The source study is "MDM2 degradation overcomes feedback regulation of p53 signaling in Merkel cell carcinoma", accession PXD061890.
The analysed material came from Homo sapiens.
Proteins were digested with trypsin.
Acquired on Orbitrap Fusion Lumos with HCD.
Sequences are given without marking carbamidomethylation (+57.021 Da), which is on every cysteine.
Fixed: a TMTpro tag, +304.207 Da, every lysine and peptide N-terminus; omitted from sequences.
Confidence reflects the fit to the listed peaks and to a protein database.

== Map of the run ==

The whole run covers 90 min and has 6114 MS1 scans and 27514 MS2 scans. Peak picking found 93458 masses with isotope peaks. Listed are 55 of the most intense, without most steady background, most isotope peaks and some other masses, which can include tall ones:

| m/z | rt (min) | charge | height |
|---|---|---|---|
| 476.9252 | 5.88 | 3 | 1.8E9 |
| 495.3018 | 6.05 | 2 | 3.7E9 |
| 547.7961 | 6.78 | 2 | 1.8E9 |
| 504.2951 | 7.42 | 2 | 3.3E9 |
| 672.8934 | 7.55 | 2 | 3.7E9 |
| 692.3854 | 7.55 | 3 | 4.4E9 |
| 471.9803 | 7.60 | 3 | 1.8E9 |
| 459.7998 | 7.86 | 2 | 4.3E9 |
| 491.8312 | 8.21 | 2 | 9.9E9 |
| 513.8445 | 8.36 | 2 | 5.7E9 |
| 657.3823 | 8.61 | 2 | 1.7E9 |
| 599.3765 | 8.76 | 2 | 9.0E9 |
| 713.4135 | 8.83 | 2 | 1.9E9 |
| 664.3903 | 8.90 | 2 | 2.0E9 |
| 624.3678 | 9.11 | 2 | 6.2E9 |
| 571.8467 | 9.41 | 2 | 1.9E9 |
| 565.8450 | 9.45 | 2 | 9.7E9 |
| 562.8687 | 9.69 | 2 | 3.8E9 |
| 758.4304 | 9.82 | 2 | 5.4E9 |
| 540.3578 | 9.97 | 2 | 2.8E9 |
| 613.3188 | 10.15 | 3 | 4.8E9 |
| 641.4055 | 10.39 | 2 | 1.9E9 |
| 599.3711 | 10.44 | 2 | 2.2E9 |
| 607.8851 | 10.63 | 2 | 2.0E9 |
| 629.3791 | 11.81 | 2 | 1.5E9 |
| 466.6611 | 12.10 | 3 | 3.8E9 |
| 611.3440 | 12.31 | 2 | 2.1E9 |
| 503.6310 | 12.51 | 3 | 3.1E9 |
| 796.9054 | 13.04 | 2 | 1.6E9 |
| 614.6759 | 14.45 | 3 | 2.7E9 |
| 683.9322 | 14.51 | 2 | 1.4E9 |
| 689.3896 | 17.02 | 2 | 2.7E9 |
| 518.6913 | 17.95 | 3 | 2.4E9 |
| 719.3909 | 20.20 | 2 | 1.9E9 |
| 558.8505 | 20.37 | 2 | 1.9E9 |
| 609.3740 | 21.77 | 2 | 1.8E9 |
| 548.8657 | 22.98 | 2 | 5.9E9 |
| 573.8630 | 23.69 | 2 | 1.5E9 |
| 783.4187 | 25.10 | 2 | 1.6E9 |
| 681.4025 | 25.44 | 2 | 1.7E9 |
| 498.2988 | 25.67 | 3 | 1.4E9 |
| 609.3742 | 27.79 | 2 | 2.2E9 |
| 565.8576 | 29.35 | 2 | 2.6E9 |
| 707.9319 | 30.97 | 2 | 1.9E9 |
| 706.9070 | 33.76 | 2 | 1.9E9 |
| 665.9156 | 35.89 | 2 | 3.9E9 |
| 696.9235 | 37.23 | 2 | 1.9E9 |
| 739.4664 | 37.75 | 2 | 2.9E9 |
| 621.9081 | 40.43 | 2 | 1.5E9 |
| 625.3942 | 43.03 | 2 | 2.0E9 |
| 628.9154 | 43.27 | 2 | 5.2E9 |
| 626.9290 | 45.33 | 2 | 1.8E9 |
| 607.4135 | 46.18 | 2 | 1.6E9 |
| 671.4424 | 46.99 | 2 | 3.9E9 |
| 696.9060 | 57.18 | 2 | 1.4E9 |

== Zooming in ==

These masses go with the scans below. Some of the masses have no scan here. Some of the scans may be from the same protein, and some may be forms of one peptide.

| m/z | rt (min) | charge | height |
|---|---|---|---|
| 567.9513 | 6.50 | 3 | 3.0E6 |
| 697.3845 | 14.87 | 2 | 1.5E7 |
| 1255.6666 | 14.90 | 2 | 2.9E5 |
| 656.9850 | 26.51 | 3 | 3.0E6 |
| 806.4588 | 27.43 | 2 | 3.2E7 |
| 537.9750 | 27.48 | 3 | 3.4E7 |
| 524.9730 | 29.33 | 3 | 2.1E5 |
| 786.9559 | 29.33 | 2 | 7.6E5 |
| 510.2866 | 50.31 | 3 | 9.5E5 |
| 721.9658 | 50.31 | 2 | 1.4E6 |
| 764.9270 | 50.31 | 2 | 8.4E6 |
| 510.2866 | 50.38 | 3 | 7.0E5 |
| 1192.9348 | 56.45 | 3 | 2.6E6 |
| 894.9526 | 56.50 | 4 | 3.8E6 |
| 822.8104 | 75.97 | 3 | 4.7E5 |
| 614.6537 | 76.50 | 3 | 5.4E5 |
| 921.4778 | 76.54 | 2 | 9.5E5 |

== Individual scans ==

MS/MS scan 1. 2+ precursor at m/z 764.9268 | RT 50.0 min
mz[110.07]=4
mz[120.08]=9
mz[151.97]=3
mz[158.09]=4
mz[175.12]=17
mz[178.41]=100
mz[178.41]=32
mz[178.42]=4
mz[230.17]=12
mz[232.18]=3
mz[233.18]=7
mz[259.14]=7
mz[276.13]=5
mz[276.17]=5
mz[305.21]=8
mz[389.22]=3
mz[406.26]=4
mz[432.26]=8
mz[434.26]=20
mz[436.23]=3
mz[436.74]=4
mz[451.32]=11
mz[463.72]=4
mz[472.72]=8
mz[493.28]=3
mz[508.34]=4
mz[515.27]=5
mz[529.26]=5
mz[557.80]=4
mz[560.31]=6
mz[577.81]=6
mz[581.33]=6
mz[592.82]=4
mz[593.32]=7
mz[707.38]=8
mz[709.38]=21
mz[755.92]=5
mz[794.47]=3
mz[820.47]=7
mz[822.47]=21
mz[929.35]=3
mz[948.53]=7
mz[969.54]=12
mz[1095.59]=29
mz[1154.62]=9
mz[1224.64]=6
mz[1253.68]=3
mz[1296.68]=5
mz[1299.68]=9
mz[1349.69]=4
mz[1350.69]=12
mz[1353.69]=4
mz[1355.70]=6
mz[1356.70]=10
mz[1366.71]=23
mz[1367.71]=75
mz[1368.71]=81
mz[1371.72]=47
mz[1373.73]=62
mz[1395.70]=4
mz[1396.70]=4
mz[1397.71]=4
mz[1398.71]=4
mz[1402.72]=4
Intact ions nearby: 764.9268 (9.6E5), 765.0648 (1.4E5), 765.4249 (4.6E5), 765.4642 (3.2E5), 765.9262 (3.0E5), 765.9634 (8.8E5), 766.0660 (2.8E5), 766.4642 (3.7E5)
Proposed sequence: EFQLFQGVTR (prob. 99%)
Marked peaks:
ion	m/z
y1	175.12
y2	276.17
y4	432.26
y5	560.31
y6	707.38
y7	820.47
y8	948.53
y9	1095.59
b1	434.26
b2	581.33
b3	709.38
b4	822.47
b5	969.54
b7	1154.62
b8	1253.68
y1-17	158.09
y2-17	259.14
a1	406.26
a4	794.47
precursor-18^2	755.92
int(FQL)	389.22
F immonium	120.08
cleaved tag	305.21

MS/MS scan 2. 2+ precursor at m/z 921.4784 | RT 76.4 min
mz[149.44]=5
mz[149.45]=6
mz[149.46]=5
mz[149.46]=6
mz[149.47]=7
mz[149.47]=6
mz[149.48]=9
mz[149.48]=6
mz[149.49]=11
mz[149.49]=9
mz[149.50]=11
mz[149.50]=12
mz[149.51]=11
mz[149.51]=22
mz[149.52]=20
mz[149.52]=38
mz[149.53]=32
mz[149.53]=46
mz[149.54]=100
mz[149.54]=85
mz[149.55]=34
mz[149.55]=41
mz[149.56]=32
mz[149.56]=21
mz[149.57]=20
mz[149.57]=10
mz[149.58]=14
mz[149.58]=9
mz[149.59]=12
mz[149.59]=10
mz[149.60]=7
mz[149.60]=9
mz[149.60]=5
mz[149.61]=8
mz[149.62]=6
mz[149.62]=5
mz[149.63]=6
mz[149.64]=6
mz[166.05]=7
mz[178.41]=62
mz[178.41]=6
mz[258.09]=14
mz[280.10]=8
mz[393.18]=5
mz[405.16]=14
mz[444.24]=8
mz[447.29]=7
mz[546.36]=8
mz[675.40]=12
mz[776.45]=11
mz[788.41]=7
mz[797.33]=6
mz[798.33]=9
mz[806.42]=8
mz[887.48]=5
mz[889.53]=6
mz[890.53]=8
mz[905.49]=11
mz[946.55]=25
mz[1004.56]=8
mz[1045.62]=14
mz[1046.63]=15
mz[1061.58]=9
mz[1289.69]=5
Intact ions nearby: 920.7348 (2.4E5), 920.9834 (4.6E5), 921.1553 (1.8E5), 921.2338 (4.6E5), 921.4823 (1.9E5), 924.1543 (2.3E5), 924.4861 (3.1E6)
Proposed sequence: AAVETLGVPCFLGGM(+15.99) (prob. 90%)
Marked peaks:
ion	m/z
y1	166.05
y3	280.10
y4	393.18
y7	797.33
b2	447.29
b3	546.36
b4	675.40
b5	776.45
b6	889.53
b7	946.55
b8	1045.62
b8 M+1	1046.63

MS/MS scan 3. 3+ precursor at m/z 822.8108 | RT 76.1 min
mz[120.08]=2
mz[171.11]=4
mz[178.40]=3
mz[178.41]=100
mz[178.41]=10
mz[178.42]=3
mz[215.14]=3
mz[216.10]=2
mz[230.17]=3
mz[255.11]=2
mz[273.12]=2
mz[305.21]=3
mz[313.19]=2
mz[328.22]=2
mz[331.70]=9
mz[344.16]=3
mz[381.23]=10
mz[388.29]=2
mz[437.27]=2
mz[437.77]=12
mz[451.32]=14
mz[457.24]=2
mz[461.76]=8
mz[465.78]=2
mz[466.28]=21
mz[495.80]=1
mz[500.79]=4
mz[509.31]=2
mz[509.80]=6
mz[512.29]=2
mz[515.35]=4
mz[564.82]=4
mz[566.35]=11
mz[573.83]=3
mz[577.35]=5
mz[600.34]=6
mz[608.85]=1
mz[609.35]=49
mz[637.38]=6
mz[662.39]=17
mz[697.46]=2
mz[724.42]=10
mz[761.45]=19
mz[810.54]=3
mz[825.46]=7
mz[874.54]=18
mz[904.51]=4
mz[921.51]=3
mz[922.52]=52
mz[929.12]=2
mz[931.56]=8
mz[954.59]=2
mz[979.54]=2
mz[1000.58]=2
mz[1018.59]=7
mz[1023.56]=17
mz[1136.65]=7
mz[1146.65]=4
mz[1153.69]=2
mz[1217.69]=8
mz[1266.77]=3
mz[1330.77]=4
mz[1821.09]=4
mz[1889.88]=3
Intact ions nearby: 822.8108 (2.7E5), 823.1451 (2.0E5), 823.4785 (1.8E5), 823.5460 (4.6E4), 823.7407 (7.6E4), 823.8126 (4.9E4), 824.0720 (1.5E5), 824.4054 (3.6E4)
Proposed sequence: PLM(+15.99)VLGSQALLTPTSADK (prob. 99%)
Marked peaks:
ion	m/z
y1	451.32
y2	566.35
y3	637.38
y4	724.42
y5	825.46
y6	922.52
y6^2	461.76
y7	1023.56
y7^2	512.29
y8	1136.65
b2	515.35
b3	662.39
b4	761.45
b5	874.54
b6	931.56
b7	1018.59
b8	1146.65
b9	1217.69
b10	1330.77
y6-18	904.51
b4-64	697.46
b5-64	810.54
b7-64	954.59
b7-18	1000.58
b9-64	1153.69
b10-64	1266.77
int(LG)	171.11
int(LT)	215.14
int(SQ)	216.10
int(GSQ-18)	255.11
int(GSQ)	273.12
int(QAL)	313.19
int(LLT)	328.22
int(GSQA)	344.16
cleaved tag	305.21

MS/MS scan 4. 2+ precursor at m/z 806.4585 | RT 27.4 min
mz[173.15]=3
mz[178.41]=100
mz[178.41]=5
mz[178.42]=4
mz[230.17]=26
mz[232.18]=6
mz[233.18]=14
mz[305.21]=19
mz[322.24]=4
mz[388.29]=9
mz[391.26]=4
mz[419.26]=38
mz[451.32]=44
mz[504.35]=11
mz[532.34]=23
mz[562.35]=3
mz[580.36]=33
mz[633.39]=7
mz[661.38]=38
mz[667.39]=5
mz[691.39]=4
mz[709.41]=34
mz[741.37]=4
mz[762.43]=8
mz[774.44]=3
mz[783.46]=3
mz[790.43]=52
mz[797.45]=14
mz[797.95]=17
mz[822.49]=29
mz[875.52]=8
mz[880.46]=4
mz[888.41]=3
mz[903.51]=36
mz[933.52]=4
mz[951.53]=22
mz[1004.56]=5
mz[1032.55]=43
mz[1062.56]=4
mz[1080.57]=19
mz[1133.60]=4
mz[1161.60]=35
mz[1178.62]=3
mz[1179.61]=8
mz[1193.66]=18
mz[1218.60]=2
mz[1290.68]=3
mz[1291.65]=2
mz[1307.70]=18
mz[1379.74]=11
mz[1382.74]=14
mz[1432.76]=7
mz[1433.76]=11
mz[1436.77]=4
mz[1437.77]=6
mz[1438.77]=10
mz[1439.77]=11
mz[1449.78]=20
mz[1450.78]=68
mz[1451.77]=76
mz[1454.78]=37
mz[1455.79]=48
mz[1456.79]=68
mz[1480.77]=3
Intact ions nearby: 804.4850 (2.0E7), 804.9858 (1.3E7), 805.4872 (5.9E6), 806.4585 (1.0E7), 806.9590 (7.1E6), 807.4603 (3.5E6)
Proposed sequence: NLEELEEK (prob. 99%)
Marked peaks:
ion	m/z
y1	451.32
y2	580.36
y3	709.41
y4	822.49
y5	951.53
y6	1080.57
y7	1193.66
b1	419.26
b2	532.34
b3	661.38
b4	790.43
b5	903.51
b6	1032.55
b7	1161.60
y2-18	562.35
y3-18	691.39
y5-18	933.52
y6-18	1062.56
a1	391.26
a2	504.35
a3	633.39
a4	762.43
a5	875.52
a6	1004.56
a7	1133.60
precursor-18^2	797.45
precursor-17^2	797.95
cleaved tag	305.21

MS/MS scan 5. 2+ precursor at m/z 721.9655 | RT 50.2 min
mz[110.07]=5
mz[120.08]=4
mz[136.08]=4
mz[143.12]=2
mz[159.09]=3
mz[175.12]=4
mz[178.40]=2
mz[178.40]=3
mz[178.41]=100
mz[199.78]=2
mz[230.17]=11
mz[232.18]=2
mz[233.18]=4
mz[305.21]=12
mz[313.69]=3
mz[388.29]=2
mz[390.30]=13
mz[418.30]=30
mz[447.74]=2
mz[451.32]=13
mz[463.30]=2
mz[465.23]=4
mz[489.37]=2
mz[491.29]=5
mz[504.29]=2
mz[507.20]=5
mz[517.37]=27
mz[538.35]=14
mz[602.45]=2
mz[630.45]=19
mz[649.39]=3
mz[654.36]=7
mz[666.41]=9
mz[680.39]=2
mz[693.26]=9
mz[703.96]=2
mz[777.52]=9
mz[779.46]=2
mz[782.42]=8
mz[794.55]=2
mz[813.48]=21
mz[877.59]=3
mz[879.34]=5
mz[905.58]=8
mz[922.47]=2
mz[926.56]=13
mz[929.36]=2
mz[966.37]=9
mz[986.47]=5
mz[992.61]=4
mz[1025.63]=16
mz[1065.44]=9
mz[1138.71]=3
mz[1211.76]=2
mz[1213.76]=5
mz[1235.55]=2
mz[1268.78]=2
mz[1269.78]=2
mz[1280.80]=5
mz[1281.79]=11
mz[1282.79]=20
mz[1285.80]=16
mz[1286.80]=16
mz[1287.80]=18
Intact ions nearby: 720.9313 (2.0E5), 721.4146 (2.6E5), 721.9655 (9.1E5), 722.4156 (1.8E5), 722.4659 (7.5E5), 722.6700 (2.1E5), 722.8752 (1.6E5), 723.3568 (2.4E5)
Proposed sequence: IVIFQSK (prob. 90%); else LVIFQSK (prob. 5%)
Marked peaks (first sequence):
ion	m/z
y1	451.32
y2	538.35
y3	666.41
y4	813.48
y5	926.56
y6	1025.63
b1	418.30
b2	517.37
b3	630.45
b4	777.52
b5	905.58
b6	992.61
y3-17	649.39
a1	390.30
a2	489.37
a3	602.45
a5	877.59
F immonium	120.08
cleaved tag	305.21

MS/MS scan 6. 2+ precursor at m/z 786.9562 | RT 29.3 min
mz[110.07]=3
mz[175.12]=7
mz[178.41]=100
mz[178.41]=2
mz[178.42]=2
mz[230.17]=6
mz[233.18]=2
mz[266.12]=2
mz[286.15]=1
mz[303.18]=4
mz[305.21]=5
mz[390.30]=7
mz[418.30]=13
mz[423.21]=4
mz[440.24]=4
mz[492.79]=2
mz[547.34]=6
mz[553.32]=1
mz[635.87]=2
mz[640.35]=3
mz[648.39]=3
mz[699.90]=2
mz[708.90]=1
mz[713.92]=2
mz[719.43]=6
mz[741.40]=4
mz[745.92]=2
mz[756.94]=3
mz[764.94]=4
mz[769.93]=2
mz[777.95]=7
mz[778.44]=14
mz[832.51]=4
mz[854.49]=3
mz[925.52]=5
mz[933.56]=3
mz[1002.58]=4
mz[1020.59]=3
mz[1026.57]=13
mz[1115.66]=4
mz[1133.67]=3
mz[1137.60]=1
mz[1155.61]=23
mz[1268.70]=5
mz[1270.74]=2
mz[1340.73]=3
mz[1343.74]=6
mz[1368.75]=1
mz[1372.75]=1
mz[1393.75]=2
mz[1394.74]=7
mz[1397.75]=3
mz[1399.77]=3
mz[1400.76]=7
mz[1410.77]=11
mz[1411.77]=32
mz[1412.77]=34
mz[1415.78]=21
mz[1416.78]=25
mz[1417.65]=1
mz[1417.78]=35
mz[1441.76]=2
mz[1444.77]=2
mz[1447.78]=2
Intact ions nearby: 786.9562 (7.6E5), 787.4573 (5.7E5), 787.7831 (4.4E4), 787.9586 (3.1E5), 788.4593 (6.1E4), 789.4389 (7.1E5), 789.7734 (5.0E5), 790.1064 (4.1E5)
Proposed sequence: IETALTSLHQR (prob. 99%)
Marked peaks:
ion	m/z
y1	175.12
y2	303.18
y3	440.24
y4	553.32
y5	640.35
y6	741.40
y7	854.49
y8	925.52
y9	1026.57
y10	1155.61
b1	418.30
b2	547.34
b3	648.39
b4	719.43
b5	832.51
b6	933.56
b7	1020.59
b8	1133.67
b9	1270.74
b9^2	635.87
b10^2	699.90
y2-17	286.15
y3-17	423.21
y10-18	1137.60
b7-18	1002.58
b8-18	1115.66
a1	390.30
precursor-18^2	777.95
precursor-17^2	778.44
H immonium	110.07
cleaved tag	305.21

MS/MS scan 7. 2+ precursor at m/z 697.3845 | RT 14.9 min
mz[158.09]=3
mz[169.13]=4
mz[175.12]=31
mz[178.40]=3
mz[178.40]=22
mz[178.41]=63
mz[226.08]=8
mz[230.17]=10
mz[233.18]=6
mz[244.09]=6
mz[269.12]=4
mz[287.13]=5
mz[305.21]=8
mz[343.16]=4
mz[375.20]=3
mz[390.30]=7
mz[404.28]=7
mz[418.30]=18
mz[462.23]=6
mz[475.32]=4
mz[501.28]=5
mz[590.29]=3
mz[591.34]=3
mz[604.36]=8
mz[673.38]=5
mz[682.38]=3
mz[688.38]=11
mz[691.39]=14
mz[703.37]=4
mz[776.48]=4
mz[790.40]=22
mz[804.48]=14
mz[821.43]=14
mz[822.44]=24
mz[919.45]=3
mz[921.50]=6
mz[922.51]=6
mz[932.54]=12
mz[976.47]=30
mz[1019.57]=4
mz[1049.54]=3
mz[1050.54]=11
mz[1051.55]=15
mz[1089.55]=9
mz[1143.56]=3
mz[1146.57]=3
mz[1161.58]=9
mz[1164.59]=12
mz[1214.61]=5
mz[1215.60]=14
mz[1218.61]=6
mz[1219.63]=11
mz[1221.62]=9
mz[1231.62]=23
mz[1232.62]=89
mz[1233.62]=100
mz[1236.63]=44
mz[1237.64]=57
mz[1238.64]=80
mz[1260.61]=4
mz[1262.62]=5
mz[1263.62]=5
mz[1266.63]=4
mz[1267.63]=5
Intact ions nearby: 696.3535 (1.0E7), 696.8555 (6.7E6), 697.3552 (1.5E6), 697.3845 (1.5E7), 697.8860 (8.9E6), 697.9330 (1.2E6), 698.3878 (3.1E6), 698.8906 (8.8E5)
Proposed sequence: LGESLQSAER (prob. 99%)
Marked peaks:
ion	m/z
y1	175.12
y3	375.20
y4	462.23
y5	590.29
y6	703.37
y7	790.40
y8	919.45
y9	976.47
b1	418.30
b2	475.32
b3	604.36
b4	691.39
b5	804.48
b6	932.54
b7	1019.57
y1-17	158.09
y2-17	287.13
b4-18	673.38
a1	390.30
a5	776.48
precursor-18^2	688.38
cleaved tag	305.21

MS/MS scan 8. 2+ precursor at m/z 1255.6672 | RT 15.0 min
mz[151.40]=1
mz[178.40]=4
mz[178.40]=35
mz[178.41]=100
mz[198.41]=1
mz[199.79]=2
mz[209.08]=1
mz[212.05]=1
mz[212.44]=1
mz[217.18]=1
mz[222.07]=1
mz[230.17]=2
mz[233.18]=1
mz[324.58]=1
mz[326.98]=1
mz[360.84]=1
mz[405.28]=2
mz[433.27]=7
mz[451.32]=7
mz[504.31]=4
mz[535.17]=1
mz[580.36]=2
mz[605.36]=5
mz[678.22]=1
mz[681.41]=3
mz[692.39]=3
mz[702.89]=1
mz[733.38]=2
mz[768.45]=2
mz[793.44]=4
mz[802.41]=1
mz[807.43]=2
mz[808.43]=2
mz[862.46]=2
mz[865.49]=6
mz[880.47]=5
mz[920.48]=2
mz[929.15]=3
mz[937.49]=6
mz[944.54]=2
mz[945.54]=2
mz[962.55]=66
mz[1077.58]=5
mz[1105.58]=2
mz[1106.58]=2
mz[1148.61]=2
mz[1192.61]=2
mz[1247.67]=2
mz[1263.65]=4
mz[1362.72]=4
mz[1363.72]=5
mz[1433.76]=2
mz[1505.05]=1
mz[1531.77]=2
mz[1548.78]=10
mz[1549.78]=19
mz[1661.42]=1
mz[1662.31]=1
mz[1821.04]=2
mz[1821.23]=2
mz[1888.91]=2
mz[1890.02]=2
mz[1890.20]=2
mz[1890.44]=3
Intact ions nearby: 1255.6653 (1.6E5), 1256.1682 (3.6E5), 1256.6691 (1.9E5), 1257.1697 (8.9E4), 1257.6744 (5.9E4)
Proposed sequence: QATSTSGPASAVADPPSTEK (prob. 99%)
Marked peaks:
ion	m/z
y1	451.32
y2	580.36
y3	681.41
y4	768.45
y5	865.49
y6	962.55
y7	1077.58
y8	1148.61
y9	1247.67
b1	433.27
b2	504.31
b3	605.36
b4	692.39
b5	793.44
b6	880.47
b7	937.49
b9	1105.58
b10	1192.61
b11	1263.65
b12	1362.72
b13	1433.76
b14	1548.78
y6-18	944.54
b6-18	862.46
a1	405.28
y6-18 M+1	945.54
b9 M+1	1106.58
b12 M+1	1363.72
b14 M+1	1549.78

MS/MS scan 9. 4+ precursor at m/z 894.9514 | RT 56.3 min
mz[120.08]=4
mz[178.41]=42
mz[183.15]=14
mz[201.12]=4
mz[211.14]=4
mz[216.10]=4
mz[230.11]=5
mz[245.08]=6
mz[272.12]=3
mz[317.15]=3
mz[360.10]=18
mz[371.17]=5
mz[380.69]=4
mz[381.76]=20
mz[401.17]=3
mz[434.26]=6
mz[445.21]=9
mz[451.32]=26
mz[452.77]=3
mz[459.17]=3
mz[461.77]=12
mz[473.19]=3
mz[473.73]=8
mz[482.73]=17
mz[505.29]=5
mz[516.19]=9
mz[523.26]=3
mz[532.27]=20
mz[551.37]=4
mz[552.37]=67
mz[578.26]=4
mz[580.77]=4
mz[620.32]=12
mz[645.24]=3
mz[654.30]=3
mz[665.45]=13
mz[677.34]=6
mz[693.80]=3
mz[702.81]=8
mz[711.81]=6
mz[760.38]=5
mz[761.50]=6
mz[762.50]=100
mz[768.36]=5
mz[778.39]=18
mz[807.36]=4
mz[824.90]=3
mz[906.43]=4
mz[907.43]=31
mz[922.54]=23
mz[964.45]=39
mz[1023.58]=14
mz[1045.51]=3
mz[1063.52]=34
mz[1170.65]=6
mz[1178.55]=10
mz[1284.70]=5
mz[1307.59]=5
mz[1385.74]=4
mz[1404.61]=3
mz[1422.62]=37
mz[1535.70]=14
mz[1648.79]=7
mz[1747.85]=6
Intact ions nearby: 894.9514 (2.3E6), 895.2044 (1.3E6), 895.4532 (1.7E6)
Proposed sequence: EADGTEGVDEDIIVTQSQTNFTCPITK (prob. 99%)
Marked peaks:
ion	m/z
y1	451.32
y2	552.37
y3	665.45
y4	762.50
y4^2	381.76
y5	922.54
y5^2	461.77
y6	1023.58
y7	1170.65
y8	1284.70
y9	1385.74
b1	434.26
b2	505.29
b3	620.32
b4	677.34
b5	778.39
b6	907.43
b7	964.45
b8	1063.52
b9	1178.55
b10	1307.59
b11	1422.62
b12	1535.70
b13	1648.79
b14	1747.85
y5-18^2	452.77
b5-18	760.38
b8-18	1045.51
b11-18	1404.61
int(PI-28)	183.15
int(VT)	201.12
int(PI)	211.14
int(QS)	216.10
int(TQ)	230.11
int(DE)	245.08
int(GVD)	272.12
int(TQS)	317.15
int(DED)	360.10
int(CPI)	371.17
int(EGVD)	401.17
int(VDED)	459.17
int(DEDI)	473.19
F immonium	120.08

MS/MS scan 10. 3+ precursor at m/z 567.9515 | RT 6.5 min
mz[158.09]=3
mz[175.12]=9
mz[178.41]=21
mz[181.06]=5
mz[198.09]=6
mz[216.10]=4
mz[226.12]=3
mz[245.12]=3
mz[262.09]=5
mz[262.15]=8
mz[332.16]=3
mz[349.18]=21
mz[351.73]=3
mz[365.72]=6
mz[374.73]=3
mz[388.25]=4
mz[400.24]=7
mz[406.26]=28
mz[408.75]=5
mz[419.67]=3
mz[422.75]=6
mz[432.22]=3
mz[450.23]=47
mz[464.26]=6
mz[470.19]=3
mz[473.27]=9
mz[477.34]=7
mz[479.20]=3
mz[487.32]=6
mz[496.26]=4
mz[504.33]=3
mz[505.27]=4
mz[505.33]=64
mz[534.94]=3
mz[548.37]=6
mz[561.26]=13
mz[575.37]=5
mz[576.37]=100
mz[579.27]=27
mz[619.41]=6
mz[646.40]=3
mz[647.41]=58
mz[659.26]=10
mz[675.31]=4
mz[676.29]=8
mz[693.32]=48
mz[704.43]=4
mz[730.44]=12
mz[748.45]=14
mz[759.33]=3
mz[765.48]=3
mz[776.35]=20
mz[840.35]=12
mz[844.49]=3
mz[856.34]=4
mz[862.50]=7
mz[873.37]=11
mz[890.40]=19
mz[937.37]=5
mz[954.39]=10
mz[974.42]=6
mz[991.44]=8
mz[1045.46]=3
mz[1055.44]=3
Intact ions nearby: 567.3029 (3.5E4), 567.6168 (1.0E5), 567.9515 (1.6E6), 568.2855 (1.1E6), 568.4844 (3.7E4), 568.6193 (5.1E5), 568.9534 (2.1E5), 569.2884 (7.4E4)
Proposed sequence: TVAATNM(+15.99)NETSSR (prob. 99%)
Marked peaks:
ion	m/z
y1	175.12
y2	262.15
y3	349.18
y4	450.23
y5	579.27
y6	693.32
y7	840.35
y8	954.39
y9	1055.44
b1	406.26
b2	505.33
b3	576.37
b4	647.41
b5	748.45
b6	862.50
y1-17	158.09
y2-17	245.12
y3-17	332.16
y4-18	432.22
y5-18	561.26
y6-18	675.31
y6-17	676.29
y7-64	776.35
y8-64	890.40
y8-17	937.37
y9-64	991.44
b2-18	487.32
b5-18	730.44
b6-18	844.49
a2	477.34
a3	548.37
a4	619.41
int(TN-18)	198.09
int(TN)	216.10
int(NM(+15.99))	262.09

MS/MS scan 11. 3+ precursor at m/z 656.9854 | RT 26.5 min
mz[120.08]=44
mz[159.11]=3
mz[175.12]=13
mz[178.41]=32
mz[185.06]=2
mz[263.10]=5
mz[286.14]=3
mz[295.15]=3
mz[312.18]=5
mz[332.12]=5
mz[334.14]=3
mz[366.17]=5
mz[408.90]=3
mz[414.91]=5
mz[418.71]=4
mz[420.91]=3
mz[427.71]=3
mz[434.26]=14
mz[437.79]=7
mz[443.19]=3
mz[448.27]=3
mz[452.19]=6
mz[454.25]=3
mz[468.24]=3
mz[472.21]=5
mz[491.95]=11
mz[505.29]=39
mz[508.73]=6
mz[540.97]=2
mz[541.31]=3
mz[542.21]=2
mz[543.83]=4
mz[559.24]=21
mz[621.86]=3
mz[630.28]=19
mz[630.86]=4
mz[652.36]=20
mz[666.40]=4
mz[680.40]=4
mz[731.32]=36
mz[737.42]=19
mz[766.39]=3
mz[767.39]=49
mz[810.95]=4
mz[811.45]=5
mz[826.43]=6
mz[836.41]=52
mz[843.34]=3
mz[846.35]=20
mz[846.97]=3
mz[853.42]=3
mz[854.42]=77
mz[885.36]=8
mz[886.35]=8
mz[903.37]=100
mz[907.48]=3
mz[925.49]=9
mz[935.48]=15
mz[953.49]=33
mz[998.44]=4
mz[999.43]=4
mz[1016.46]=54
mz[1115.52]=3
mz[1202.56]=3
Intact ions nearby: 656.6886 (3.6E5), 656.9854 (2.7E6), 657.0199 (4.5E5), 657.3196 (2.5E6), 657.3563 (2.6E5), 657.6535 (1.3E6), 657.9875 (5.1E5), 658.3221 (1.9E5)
Proposed sequence: EAFDSVLGDTASCHR (prob. 99%)
Marked peaks:
ion	m/z
y1	175.12
y2	312.18
y3	472.21
y4	559.24
y5	630.28
y6	731.32
y6^2	366.17
y7	846.35
y8	903.37
y8^2	452.19
y9	1016.46
y9^2	508.73
y10	1115.52
y11	1202.56
b1	434.26
b2	505.29
b3	652.36
b4	767.39
b5	854.42
b6	953.49
y2-17	295.15
y4-17	542.21
y8-18	885.36
y8-17	886.35
y8-18^2	443.19
y9-18	998.44
y9-17	999.43
b5-18	836.41
b6-18	935.48
a5	826.43
a6	925.49
int(FD)	263.10
int(LGD)	286.14
int(AFD)	334.14
F immonium	120.08

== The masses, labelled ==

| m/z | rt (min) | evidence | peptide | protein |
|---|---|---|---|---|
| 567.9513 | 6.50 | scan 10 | TVAATNM(+15.99)NETSSR | KIF1A (or a close relative) |
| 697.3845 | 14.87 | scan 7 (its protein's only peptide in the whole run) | LGESLQSAER | KIF20A (rests on one peptide) |
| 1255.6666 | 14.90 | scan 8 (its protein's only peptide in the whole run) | QATSTSGPASAVADPPSTEK | RSRC1 (rests on one peptide) |
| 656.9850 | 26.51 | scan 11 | EAFDSVLGDTASCHR | TMEM59 |
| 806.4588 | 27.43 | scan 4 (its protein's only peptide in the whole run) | NLEELEEK | G3BP2 (rests on one peptide) |
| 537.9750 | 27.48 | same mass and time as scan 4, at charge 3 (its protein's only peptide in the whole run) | NLEELEEK | G3BP2 (rests on one peptide) |
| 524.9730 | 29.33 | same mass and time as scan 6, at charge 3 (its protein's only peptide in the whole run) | IETALTSLHQR | NPTX1 (rests on one peptide) |
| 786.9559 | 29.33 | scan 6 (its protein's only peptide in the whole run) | IETALTSLHQR | NPTX1 (rests on one peptide) |
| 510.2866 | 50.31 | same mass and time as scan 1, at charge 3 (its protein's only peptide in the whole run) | EFQLFQGVTR | FTSJ1 (rests on one peptide) |
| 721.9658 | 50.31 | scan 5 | IVIFQSK | TMEM59 (or a close relative) |
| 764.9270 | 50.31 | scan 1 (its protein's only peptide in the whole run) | EFQLFQGVTR | FTSJ1 (rests on one peptide) |
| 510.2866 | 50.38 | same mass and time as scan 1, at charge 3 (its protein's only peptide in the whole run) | EFQLFQGVTR | FTSJ1 (rests on one peptide) |
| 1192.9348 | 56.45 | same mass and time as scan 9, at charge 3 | EADGTEGVDEDIIVTQSQTNFTCPITK | NSMCE2 |
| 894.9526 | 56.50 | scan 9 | EADGTEGVDEDIIVTQSQTNFTCPITK | NSMCE2 |
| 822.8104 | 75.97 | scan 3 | PLM(+15.99)VLGSQALLTPTSADK | ILVBL |
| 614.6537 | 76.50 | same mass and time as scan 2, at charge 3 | AAVETLGVPCFLGGM(+15.99) | ILVBL |
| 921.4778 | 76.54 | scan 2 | AAVETLGVPCFLGGM(+15.99) | ILVBL |

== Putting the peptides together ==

- Scans 2 and 3: 2 peptides of 2-hydroxyacyl-CoA lyase 2 (ILVBL, A1L0T0). These scans cover residues 286-303 and 306-320 of its 632 residues.
- Scans 5 and 11: 2 peptides of Transmembrane protein 59 (TMEM59, Q9BXS4). These scans cover residues 36-50 and 177-183 of its 323 residues. 1 of the peptides could also come from a close relative.